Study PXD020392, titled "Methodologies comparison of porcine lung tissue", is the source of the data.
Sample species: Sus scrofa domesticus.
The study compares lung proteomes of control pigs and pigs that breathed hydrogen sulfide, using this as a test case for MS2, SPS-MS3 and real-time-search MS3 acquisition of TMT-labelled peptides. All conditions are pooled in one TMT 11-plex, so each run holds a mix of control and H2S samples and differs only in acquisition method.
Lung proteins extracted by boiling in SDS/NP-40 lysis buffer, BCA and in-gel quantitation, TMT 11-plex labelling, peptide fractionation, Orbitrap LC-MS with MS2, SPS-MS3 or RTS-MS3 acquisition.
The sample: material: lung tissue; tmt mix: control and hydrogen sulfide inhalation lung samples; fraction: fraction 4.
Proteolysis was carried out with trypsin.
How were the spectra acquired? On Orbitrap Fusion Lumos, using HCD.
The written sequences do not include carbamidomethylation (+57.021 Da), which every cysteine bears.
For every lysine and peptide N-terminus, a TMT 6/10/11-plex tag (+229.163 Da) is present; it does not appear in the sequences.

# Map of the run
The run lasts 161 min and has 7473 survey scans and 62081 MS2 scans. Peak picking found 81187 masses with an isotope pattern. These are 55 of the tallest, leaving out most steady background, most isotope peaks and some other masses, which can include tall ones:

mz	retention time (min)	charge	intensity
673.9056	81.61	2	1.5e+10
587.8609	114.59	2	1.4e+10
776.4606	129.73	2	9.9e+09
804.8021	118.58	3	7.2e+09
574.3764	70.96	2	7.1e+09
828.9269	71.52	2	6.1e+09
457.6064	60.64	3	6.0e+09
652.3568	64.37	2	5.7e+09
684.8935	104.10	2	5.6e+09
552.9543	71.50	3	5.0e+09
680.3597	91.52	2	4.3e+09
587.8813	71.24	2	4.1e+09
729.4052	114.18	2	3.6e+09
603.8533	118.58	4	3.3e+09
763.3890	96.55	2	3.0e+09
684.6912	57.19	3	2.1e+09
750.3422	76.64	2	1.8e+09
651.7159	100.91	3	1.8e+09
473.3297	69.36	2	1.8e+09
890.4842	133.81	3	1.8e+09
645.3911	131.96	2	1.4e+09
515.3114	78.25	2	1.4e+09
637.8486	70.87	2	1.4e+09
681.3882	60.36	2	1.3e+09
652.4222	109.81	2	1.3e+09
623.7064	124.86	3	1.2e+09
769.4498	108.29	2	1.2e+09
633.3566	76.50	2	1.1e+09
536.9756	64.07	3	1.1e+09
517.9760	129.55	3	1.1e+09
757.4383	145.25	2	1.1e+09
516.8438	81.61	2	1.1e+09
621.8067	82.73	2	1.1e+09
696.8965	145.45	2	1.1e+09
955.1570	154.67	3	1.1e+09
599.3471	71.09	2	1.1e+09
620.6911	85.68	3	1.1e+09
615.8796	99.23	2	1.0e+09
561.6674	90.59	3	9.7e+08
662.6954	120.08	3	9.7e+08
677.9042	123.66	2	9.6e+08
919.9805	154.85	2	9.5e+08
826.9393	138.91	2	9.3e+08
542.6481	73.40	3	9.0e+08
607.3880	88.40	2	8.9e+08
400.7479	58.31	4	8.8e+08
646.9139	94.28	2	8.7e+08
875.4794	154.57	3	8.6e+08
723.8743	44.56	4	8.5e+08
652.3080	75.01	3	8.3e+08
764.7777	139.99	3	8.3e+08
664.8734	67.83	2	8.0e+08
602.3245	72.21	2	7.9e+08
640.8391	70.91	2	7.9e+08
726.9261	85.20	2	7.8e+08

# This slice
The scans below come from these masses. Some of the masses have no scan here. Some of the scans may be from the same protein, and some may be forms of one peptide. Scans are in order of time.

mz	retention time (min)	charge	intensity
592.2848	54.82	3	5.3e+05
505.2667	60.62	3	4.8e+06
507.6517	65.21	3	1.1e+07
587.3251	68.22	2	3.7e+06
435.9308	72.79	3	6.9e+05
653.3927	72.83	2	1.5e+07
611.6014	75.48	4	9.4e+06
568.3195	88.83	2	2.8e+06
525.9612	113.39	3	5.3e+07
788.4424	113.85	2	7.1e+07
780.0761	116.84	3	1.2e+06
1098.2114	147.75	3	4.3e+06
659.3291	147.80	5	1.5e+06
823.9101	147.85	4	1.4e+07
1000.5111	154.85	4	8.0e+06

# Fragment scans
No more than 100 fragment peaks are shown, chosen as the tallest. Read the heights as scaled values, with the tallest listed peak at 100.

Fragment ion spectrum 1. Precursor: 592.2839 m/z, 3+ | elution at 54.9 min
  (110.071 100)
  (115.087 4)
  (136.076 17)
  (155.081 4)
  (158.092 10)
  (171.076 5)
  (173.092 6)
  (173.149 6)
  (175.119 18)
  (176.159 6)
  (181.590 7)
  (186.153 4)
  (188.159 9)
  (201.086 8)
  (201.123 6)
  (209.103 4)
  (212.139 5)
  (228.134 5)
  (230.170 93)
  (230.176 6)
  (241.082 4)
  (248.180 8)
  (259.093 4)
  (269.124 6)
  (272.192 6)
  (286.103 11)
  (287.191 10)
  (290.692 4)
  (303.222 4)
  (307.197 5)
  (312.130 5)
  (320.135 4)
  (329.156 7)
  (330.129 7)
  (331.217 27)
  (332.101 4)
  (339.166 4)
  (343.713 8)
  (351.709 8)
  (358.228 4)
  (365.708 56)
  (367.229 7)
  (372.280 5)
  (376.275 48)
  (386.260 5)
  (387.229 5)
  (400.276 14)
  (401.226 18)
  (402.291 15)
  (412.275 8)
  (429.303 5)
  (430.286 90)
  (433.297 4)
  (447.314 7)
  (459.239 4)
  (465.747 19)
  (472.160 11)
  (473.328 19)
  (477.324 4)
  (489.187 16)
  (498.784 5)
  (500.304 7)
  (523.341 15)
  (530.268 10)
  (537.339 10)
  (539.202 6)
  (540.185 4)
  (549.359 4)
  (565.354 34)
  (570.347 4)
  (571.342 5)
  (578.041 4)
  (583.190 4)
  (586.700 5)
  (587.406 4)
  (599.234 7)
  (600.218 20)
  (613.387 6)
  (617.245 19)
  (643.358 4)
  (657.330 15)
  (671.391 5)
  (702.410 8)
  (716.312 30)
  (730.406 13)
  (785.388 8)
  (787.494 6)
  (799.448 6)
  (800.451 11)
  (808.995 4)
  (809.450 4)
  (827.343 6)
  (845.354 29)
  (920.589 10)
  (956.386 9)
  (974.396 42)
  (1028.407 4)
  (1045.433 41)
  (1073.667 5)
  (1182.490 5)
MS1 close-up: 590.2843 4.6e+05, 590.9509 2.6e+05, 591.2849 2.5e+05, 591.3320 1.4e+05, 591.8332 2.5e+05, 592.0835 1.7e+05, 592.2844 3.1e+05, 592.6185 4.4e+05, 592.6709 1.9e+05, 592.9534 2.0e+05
Annotated peaks: 175.12 (y1), 329.16 (y3), 489.19 (y4), 617.25 (y5), 716.31 (y6), 845.35 (y7), 974.40 (y8), 1045.43 (y9), 1182.49 (y10), 331.22 (b1), 430.29 (b2), 730.41 (b4), 365.71 (b4^2+), 401.23 (b5^2+), 465.75 (b6^2+), 530.27 (b7^2+), 158.09 (y1-NH3), 312.13 (y3-NH3), 472.16 (y4-NH3), 599.23 (y5-H2O), 600.22 (y5-NH3), 827.34 (y7-H2O), 956.39 (y8-H2O), 1028.41 (y9-NH3), 412.28 (b2-H2O), 303.22 (a1), 402.29 (a2), 565.35 (a3), 702.41 (a4), 173.09 (internal AE-CO), 201.09 (internal AE), 209.10 (internal HA), 228.13 (internal VQ), 241.08 (internal EE-H2O), 259.09 (internal EE), 330.13 (internal AEE), 110.07 (imm(H)), 136.08 (imm(Y)), 230.17 (tag ion)
Possible identities:
* TVYHAEEVQCD(-h2o)GR (90%)
From: Cysteine and glycine-rich protein 2 (A0A8D1VNL0)

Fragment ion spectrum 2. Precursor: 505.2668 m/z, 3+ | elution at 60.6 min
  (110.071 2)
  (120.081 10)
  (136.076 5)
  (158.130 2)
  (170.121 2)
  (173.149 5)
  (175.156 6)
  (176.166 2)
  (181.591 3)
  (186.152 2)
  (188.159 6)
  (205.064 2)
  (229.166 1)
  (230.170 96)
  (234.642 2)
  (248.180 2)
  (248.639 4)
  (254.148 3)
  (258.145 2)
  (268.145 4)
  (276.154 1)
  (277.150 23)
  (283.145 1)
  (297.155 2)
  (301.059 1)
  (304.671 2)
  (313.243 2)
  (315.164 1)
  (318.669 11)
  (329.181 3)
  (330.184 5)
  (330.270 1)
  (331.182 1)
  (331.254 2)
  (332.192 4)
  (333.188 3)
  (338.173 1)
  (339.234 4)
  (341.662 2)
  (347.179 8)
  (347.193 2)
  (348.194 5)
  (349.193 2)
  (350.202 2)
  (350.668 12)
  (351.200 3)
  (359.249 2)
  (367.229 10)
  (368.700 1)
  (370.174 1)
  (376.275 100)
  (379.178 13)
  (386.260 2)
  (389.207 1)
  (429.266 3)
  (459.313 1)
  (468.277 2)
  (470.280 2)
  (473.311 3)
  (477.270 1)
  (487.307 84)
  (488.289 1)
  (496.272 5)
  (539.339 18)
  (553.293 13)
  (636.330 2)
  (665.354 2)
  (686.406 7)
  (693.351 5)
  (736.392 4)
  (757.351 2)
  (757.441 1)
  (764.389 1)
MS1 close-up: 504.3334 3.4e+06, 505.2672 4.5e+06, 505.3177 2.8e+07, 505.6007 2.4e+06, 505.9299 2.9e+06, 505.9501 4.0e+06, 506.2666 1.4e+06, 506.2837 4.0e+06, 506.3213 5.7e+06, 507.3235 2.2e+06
Annotated peaks: 376.28 (y1), 539.34 (y2), 686.41 (y3), 757.44 (y4), 367.23 (b1), 496.27 (b2), 248.64 (b2^2+), 553.29 (b3), 277.15 (b3^2+), 350.67 (b4^2+), 757.35 (b5), 379.18 (b5^2+), 359.25 (y1-NH3), 268.15 (b3-H2O^2+), 636.33 (b4-CH4SO), 341.66 (b4-H2O^2+), 693.35 (b5-CH4SO), 370.17 (b5-H2O^2+), 764.39 (b6-CH4SO), 339.23 (a1), 468.28 (a2), 205.06 (internal GM(ox)), 110.07 (imm(H)), 120.08 (imm(F)), 136.08 (imm(Y)), 230.17 (tag ion)
Possible identities:
* HEGM(ox)GAFYK (99%)
From: Mitochondrial adenyl nucleotide antiporter SLC25A24 (SLC25A24, F6Q4L6)

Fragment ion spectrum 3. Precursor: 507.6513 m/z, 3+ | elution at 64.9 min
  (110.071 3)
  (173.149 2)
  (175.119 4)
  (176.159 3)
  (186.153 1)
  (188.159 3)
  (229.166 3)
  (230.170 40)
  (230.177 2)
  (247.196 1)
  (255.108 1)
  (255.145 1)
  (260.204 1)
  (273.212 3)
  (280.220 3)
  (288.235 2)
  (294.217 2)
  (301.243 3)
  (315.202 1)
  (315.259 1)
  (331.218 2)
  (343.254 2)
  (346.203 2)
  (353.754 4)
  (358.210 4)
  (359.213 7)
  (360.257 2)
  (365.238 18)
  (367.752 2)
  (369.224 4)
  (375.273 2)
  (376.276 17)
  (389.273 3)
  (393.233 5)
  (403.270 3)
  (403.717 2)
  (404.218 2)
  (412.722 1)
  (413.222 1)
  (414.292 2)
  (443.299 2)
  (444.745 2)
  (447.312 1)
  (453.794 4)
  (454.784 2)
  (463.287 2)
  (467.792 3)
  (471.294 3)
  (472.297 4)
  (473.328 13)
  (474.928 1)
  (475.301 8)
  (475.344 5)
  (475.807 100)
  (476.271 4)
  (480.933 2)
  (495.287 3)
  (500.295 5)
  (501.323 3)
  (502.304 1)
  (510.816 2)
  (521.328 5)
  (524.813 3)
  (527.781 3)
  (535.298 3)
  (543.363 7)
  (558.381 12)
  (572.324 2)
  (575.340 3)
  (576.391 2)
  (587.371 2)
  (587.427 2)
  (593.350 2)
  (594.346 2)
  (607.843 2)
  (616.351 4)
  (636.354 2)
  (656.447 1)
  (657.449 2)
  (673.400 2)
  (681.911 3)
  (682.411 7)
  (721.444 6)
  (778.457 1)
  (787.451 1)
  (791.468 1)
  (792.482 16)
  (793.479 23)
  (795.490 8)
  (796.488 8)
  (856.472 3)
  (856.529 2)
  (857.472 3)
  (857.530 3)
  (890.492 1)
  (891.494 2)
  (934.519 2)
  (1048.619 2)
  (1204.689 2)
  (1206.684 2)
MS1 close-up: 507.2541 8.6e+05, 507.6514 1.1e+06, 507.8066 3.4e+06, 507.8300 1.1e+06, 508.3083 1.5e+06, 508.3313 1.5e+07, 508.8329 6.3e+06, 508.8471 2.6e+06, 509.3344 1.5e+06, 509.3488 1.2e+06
Annotated peaks: 376.28 (y1), 473.33 (y2), 587.37 (y3), 787.45 (y5), 934.52 (y6), 587.43 (b1), 294.22 (b1^2+), 367.75 (b2^2+), 403.27 (b3^2+), 467.79 (b4^2+), 1048.62 (b5), 524.81 (b5^2+), 230.17 (tag ion)
Possible identities:
* KFAENPK (90%)
From: Hydroxyacyl-coenzyme A dehydrogenase, mitochondrial (HADH, P00348)

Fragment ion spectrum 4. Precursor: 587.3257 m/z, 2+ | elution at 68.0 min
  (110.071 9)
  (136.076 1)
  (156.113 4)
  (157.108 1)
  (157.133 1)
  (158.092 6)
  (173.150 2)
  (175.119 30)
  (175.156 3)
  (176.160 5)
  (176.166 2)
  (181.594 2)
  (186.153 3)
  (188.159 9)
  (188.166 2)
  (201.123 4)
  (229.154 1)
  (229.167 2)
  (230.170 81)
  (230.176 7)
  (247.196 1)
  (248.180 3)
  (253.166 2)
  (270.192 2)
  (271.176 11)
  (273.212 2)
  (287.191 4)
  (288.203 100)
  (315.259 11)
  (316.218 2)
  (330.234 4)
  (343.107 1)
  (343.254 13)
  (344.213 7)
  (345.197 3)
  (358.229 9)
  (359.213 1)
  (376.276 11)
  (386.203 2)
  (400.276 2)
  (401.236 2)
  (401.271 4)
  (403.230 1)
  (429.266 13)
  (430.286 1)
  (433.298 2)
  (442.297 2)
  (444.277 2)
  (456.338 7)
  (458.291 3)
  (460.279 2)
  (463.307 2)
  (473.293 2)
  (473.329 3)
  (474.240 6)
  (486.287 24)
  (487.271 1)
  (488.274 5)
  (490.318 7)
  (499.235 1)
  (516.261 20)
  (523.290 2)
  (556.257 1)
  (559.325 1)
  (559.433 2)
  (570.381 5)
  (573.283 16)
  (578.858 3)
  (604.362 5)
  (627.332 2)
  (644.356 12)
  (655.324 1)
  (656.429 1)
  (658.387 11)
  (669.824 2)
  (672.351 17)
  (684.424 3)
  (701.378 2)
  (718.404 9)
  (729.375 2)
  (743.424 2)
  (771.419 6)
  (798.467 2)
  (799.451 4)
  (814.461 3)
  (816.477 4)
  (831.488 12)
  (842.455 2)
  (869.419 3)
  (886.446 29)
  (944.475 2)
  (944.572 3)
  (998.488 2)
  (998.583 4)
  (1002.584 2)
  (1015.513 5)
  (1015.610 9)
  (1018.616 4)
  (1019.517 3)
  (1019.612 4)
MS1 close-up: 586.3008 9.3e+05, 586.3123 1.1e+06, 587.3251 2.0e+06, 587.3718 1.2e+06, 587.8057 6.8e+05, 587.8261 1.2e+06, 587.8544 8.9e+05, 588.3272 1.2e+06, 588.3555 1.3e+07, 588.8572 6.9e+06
Annotated peaks: 175.12 (y1), 288.20 (y2), 403.23 (y3), 658.39 (y6), 344.21 (b1), 401.24 (b2), 516.26 (b3), 573.28 (b4), 672.35 (b5), 771.42 (b6), 886.45 (b7), 157.11 (y1-H2O), 158.09 (y1-NH3), 270.19 (y2-H2O), 271.18 (y2-NH3), 386.20 (y3-NH3), 499.24 (b3-NH3), 556.26 (b4-NH3), 655.32 (b5-NH3), 869.42 (b7-NH3), 316.22 (a1), 644.36 (a5), 743.42 (a6), 230.17 (tag ion)
Possible identities:
* NGDGVVDIR (99%)
From: Mitochondrial adenyl nucleotide antiporter SLC25A24 (SLC25A24, F6Q4L6)

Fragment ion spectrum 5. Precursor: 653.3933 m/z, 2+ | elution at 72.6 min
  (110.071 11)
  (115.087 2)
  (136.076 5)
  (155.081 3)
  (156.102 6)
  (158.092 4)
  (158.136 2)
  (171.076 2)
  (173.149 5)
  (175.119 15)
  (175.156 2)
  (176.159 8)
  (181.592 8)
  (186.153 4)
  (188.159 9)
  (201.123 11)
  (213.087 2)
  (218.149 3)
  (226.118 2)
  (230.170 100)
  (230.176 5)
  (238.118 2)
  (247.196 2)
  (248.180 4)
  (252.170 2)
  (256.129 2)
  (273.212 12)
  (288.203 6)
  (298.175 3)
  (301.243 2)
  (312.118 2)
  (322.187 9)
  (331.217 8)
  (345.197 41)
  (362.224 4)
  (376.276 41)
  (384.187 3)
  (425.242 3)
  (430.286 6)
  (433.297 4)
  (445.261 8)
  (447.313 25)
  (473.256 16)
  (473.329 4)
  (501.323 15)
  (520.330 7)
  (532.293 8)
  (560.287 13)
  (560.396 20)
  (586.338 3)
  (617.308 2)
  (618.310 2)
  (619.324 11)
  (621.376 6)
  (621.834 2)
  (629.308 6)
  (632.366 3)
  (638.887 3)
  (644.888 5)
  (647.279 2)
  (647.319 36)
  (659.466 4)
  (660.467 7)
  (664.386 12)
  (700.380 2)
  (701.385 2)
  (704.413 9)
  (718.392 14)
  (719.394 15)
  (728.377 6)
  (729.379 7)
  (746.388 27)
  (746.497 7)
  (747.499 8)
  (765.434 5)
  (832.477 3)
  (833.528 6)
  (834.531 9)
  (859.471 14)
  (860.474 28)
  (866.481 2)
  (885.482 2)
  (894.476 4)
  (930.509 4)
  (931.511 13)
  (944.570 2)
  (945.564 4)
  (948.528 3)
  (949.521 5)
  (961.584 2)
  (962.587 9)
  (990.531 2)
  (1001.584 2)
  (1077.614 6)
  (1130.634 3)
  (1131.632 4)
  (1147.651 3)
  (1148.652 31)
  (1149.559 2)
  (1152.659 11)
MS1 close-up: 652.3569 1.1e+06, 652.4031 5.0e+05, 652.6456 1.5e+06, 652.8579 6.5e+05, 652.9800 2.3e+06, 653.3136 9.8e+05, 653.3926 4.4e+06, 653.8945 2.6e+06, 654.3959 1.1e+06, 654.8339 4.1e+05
Annotated peaks: 376.28 (y1), 447.31 (y2), 560.40 (y3), 659.47 (y4), 746.50 (y5), 833.53 (y6), 961.58 (y7), 345.20 (b1), 473.26 (b2), 560.29 (b3), 647.32 (b4), 746.39 (b5), 859.47 (b6), 930.51 (b7), 430.29 (y2-NH3), 629.31 (b4-H2O), 728.38 (b5-H2O), 445.26 (a2), 532.29 (a3), 619.32 (a4), 718.39 (a5), 230.17 (tag ion)
Possible identities:
* DQSSVLAK (99%)
From: Spt5 C-terminal domain-containing protein (SRRM2, A0A8D1WX08)

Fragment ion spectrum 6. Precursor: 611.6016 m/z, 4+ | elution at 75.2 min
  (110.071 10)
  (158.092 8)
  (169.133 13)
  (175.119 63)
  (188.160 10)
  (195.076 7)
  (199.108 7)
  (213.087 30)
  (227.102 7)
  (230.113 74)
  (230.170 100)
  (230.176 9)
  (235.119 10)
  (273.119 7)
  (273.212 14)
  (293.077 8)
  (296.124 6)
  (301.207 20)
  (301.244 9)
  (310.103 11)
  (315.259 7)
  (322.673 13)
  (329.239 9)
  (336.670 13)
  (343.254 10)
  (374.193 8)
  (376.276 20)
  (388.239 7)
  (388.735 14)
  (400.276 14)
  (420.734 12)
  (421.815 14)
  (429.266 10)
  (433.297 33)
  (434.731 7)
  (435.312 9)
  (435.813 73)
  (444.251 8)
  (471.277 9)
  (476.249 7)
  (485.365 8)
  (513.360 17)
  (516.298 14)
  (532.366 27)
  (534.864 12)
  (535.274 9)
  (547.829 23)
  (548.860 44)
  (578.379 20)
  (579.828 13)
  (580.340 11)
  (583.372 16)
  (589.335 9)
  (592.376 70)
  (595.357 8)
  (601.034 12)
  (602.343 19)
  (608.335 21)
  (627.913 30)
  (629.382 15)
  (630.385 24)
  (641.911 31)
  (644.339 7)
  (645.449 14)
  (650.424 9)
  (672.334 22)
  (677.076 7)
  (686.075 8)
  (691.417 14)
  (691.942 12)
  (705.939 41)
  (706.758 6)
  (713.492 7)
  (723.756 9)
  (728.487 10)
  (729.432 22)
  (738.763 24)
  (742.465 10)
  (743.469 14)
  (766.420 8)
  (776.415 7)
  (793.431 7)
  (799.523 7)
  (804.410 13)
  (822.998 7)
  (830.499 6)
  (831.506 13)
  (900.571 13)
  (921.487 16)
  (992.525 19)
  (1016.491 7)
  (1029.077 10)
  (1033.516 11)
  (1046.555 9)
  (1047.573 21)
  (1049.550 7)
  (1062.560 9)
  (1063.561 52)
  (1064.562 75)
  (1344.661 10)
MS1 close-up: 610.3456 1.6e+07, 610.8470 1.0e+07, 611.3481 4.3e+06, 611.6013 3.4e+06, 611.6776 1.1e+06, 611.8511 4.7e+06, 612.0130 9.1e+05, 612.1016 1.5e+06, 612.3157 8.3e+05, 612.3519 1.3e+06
Annotated peaks: 230.11 (y2), 1033.52 (y9), 343.25 (b1), 400.28 (b2), 513.36 (b3), 435.81 (b4^2+), 548.86 (b6^2+), 592.38 (b7^2+), 641.91 (b8^2+), 705.94 (b9^2+), 823.00 (b11^2+), 601.03 (b12^3+), 738.76 (b16^3+), 213.09 (y2-NH3), 1016.49 (y9-NH3), 583.37 (b7-H2O^2+), 315.26 (a1), 485.37 (a3), 110.07 (imm(H)), 230.17 (tag ion)
Possible identities:
* LGIKPESVQPHRPTTNPN (99%)
From: Cysteine and glycine-rich protein 2 (A0A8D1VNL0)

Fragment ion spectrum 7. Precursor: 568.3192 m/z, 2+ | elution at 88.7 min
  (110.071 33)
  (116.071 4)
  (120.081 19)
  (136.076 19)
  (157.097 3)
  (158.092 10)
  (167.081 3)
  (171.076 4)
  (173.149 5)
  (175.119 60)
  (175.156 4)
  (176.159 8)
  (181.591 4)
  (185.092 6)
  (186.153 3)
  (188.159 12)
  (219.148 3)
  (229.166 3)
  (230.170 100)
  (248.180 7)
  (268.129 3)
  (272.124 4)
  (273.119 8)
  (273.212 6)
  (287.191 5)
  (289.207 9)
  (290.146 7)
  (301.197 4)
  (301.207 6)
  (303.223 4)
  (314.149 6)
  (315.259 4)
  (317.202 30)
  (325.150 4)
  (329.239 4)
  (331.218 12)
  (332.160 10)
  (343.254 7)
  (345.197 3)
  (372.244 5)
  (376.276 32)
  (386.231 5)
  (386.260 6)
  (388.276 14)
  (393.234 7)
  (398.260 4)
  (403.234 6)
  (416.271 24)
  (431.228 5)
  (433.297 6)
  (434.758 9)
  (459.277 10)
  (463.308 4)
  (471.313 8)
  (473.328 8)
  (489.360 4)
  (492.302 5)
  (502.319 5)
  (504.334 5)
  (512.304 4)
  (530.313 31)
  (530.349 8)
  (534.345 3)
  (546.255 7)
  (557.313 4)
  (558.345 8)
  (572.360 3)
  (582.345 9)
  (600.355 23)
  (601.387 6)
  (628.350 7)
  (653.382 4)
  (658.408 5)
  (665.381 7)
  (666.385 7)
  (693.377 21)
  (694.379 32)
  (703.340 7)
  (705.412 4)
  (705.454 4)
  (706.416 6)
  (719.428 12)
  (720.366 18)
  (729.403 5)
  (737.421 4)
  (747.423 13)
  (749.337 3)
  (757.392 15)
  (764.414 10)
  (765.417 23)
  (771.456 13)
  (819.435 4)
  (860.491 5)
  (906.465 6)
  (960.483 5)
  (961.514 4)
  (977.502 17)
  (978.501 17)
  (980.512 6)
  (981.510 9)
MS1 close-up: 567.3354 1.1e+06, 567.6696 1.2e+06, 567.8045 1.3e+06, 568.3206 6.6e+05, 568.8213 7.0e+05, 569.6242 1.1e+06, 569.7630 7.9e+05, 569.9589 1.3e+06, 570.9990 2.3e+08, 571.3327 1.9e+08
Annotated peaks: 175.12 (y1), 290.15 (y2), 720.37 (y6), 819.44 (y7), 317.20 (b1), 416.27 (b2), 600.36 (b4), 747.42 (b5), 961.51 (b7), 158.09 (y1-NH3), 273.12 (y2-NH3), 703.34 (y6-NH3), 398.26 (b2-H2O), 582.35 (b4-H2O), 289.21 (a1), 388.28 (a2), 572.36 (a4), 719.43 (a5), 314.15 (internal PSF-H2O), 332.16 (internal PSF), 431.23 (internal VPSF), 546.26 (internal PSFVD), 120.08 (imm(F)), 230.17 (tag ion)
Possible identities:
* SVPSFVDR (75%)
From: Ubiquitin carboxyl-terminal hydrolase 16 (USP16, A0A0B8RVE0), if the peptide is right

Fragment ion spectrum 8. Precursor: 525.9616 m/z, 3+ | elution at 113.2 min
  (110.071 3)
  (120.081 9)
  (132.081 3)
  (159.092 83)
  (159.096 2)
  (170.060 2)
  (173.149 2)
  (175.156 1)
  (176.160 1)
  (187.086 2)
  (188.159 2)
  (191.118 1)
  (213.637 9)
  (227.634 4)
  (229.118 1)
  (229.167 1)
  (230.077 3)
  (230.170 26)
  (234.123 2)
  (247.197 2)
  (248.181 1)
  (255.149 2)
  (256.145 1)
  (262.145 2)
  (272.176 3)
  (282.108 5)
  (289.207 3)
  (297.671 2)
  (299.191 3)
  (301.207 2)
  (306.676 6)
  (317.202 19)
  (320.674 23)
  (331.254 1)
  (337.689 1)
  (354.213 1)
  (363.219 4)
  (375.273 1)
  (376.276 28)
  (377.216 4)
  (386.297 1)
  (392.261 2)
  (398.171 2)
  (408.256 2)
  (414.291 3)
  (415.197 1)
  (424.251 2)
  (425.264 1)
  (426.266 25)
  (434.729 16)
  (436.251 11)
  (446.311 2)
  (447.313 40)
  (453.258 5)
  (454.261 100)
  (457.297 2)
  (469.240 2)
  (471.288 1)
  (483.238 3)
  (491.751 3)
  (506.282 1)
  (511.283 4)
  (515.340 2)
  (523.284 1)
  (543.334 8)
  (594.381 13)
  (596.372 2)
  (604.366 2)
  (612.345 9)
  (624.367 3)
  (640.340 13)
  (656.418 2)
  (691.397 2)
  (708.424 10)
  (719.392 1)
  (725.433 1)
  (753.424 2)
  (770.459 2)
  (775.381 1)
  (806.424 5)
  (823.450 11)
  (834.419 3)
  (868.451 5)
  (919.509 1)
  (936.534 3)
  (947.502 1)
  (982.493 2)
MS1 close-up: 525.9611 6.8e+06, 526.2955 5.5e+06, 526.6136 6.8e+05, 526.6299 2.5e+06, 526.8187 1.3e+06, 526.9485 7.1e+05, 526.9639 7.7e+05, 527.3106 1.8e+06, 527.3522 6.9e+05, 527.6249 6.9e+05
Annotated peaks: 376.28 (y1), 447.31 (y2), 594.38 (y3), 708.42 (y4), 823.45 (y5), 936.53 (y6), 317.20 (b1), 454.26 (b2), 227.63 (b2^2+), 640.34 (b3), 320.67 (b3^2+), 753.42 (b4), 377.22 (b4^2+), 868.45 (b5), 434.73 (b5^2+), 982.49 (b6), 491.75 (b6^2+), 691.40 (y4-NH3), 806.42 (y5-NH3), 919.51 (y6-NH3), 436.25 (b2-H2O), 483.24 (b6-NH3^2+), 289.21 (a1), 426.27 (a2), 612.35 (a3), 725.43 (a4), 229.12 (internal LD), 230.08 (internal DN), 415.20 (internal WLD), 110.07 (imm(H)), 120.08 (imm(F)), 159.09 (imm(W)), 230.17 (tag ion)
Possible identities:
* SHWLDNFAK (99%)
From: Mitochondrial adenyl nucleotide antiporter SLC25A24 (SLC25A24, F6Q4L6)

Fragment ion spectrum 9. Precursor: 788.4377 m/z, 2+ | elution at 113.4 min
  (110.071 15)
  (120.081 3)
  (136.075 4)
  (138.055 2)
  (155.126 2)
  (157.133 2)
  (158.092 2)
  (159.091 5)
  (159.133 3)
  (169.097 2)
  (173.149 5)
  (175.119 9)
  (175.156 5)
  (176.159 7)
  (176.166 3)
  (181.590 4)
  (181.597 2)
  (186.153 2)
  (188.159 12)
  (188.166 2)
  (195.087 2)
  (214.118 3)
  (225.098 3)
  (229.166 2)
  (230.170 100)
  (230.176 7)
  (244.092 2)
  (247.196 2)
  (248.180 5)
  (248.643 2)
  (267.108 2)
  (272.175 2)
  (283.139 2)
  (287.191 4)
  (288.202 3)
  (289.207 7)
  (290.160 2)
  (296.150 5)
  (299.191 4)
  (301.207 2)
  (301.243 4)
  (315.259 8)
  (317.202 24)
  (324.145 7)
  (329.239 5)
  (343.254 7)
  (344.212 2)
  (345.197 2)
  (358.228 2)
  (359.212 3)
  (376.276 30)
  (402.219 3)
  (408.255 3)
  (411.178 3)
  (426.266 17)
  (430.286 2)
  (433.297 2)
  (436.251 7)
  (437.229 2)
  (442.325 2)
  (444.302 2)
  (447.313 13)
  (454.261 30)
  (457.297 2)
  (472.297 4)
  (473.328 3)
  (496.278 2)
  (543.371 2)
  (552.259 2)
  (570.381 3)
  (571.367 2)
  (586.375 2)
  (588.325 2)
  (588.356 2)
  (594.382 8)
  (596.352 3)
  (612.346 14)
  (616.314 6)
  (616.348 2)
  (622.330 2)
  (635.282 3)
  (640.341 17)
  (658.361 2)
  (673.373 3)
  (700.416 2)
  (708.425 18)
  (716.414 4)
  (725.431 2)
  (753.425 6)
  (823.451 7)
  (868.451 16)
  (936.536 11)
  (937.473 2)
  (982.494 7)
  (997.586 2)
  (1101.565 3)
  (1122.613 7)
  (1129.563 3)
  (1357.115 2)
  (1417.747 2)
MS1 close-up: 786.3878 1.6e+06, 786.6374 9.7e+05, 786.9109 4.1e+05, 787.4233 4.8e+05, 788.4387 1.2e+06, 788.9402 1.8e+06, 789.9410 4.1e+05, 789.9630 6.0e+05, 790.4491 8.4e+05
The same neutral mass as scan 8, at another charge and at about the same time. Recurring here: that scan's b5, b6, y1, y2, y3, y4, y5 and y6.
Annotated peaks: 376.28 (y1), 447.31 (y2), 594.38 (y3), 708.43 (y4), 823.45 (y5), 936.54 (y6), 1122.61 (y7), 317.20 (b1), 454.26 (b2), 640.34 (b3), 753.43 (b4), 868.45 (b5), 982.49 (b6), 1129.56 (b7), 430.29 (y2-NH3), 436.25 (b2-H2O), 622.33 (b3-H2O), 289.21 (a1), 426.27 (a2), 612.35 (a3), 725.43 (a4), 1101.57 (a7), 296.15 (internal HW-CO), 324.15 (internal HW), 437.23 (internal HWL), 552.26 (internal HWLD), 110.07 (imm(H)), 120.08 (imm(F)), 159.09 (imm(W)), 230.17 (tag ion)
Possible identities:
* SHWLDNFAK (99%)
From: Mitochondrial adenyl nucleotide antiporter SLC25A24 (SLC25A24, F6Q4L6)

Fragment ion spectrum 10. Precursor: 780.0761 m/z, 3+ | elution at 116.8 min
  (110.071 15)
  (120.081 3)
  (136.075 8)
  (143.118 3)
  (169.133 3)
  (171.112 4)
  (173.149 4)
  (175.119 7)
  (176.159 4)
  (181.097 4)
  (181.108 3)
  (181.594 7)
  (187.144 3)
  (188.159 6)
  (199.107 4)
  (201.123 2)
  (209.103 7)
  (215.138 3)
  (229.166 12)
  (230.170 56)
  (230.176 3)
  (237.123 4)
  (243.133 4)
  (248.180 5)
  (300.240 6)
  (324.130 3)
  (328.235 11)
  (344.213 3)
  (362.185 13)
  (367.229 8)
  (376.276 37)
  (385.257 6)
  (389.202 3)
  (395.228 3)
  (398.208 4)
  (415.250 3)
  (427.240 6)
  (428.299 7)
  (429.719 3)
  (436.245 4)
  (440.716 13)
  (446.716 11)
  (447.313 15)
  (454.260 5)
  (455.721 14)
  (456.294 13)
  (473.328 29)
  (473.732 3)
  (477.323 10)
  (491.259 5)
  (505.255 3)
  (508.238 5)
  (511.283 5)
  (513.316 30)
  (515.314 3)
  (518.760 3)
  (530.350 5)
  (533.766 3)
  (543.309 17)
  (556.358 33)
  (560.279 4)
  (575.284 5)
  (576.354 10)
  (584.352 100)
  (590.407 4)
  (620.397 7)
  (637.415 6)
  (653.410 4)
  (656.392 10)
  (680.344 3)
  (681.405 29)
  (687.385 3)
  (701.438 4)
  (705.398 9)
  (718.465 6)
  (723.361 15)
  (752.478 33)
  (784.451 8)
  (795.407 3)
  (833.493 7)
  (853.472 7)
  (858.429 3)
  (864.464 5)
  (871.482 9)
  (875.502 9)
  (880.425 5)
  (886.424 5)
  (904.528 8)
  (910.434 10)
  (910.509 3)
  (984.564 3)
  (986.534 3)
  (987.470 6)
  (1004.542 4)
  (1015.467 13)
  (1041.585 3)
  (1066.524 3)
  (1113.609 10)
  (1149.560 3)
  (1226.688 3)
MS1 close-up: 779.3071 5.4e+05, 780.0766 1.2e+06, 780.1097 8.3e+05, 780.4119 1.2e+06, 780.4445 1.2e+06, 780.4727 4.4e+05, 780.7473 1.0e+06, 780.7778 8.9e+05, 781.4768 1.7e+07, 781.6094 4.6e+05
Annotated peaks: 376.28 (y1), 473.33 (y2), 620.40 (y3), 1226.69 (y8), 367.23 (b1), 454.26 (b2), 511.28 (b3), 723.36 (b5), 362.19 (b5^2+), 886.42 (b6), 1015.47 (b7), 508.24 (b7^2+), 858.43 (a6), 987.47 (a7), 110.07 (imm(H)), 120.08 (imm(F)), 136.08 (imm(Y)), 230.17 (tag ion)
Possible identities:
* HSGPDYEPTITYQFPK (99%)
From: DENN/MADD domain containing 2D (DENND2D, A0A0B8S094)
Apparently also in the isolation window: NAQLQSLELAHADQLTK, charge 3, m/z 780.11; its peaks: 415.25 (b2), 477.32 (y2), 543.31 (b3), 590.41 (y3), 656.39 (b4), 718.47 (y4), 784.45 (b5), 833.49 (y5), 871.48 (b6), 904.53 (y6), 984.56 (b7), 1041.59 (y7), 1113.61 (b8)

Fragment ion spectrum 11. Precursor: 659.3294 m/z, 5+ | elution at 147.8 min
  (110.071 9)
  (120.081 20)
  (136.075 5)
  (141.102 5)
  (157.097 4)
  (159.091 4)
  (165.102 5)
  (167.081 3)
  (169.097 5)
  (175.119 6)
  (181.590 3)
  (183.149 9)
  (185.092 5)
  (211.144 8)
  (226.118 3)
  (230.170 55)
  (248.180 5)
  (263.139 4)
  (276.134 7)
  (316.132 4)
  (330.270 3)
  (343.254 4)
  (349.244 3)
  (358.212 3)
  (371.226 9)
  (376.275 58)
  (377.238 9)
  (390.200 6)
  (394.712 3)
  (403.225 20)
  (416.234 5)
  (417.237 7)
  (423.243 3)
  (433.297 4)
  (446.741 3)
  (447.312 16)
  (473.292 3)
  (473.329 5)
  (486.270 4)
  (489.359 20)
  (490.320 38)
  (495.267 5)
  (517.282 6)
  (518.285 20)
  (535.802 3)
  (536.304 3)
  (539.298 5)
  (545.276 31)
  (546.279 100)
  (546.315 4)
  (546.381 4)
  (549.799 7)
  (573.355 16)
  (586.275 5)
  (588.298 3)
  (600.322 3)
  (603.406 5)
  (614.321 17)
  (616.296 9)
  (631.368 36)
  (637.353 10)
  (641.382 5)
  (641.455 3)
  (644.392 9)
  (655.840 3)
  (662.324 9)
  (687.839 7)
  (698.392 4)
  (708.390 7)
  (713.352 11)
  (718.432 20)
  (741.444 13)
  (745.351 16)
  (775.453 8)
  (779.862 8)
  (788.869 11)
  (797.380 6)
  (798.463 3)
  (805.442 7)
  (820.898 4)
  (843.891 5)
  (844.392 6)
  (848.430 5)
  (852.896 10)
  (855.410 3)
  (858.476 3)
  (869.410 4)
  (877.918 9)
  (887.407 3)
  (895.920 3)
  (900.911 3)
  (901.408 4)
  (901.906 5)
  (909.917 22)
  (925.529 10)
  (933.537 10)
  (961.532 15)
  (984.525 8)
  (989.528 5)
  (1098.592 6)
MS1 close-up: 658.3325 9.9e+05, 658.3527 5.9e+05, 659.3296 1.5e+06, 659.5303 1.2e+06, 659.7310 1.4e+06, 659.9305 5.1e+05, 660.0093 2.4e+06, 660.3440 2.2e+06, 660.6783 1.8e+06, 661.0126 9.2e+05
Annotated peaks: 376.28 (y1), 637.35 (y3), 708.39 (y4), 805.44 (y5), 403.23 (y5^2+), 446.74 (y6^2+), 989.53 (y7), 495.27 (y7^2+), 377.24 (b1), 490.32 (b2), 603.41 (b3), 718.43 (b4), 775.45 (b5), 961.53 (b6), 1098.59 (b7), 549.80 (b7^2+), 614.32 (b8^2+), 687.84 (b9^2+), 745.35 (b10^2+), 788.87 (b11^2+), 852.90 (b12^2+), 909.92 (b13^2+), 473.29 (y2-NH3), 573.36 (y3-CH4SO), 644.39 (y4-CH4SO), 741.44 (y5-CH4SO), 371.23 (y5-CH4SO^2+), 394.71 (y5-NH3^2+), 925.53 (y7-CH4SO), 779.86 (b11-H2O^2+), 843.89 (b12-H2O^2+), 844.39 (b12-NH3^2+), 900.91 (b13-H2O^2+), 901.41 (b13-NH3^2+), 349.24 (a1), 933.54 (a6), 316.13 (internal PAM(ox)), 358.21 (internal PLF), 486.27 (internal PLFQ), 110.07 (imm(H)), 120.08 (imm(F)), 159.09 (imm(W)), 230.17 (tag ion), 901.91 (b13-NH3^2+ iso1)
Possible identities:
* FIIDGWHEM(ox)DSQNPLFQPSPAM(ox)NK (99%)
From: Hydroxyacyl-coenzyme A dehydrogenase, mitochondrial (HADH, P00348)

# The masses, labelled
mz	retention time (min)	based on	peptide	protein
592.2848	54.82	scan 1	TVYHAEEVQCD(-h2o)GR	Cysteine and glycine-rich protein 2 (A0A8D1VNL0)
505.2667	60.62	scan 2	HEGM(ox)GAFYK	SLC25A24
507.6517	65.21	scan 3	KFAENPK	HADH
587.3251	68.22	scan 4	NGDGVVDIR	SLC25A24
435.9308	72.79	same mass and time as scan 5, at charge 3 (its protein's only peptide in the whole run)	DQSSVLAK	SRRM2 (rests on one peptide)
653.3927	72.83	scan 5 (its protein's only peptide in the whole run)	DQSSVLAK	SRRM2 (rests on one peptide)
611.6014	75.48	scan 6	LGIKPESVQPHRPTTNPN	Cysteine and glycine-rich protein 2 (A0A8D1VNL0)
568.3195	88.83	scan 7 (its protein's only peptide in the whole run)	SVPSFVDR (uncertain)	USP16, if the peptide is right (rests on one peptide)
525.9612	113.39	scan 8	SHWLDNFAK	SLC25A24
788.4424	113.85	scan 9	SHWLDNFAK	SLC25A24
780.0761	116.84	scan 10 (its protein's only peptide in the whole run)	HSGPDYEPTITYQFPK	DENND2D (rests on one peptide)
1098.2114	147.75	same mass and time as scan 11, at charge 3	FIIDGWHEM(ox)DSQNPLFQPSPAM(ox)NK	HADH
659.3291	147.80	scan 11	FIIDGWHEM(ox)DSQNPLFQPSPAM(ox)NK	HADH
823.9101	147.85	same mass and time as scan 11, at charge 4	FIIDGWHEM(ox)DSQNPLFQPSPAM(ox)NK	HADH
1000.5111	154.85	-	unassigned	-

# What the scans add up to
- Scans 1 and 6: 2 peptides of Cysteine and glycine-rich protein 2 (A0A8D1VNL0). These scans cover residues 81-93 and 153-170 of its 258 residues.
- Scans 2, 4, 8 and 9: 3 peptides of Mitochondrial adenyl nucleotide antiporter SLC25A24 (SLC25A24, F6Q4L6). These scans cover residues 172-180, 475-483 and 508-516 of its 615 residues.
- Scans 3 and 11: 2 peptides of Hydroxyacyl-coenzyme A dehydrogenase, mitochondrial (HADH, P00348). These scans cover residues 81-87 and 272-295 of its 314 residues.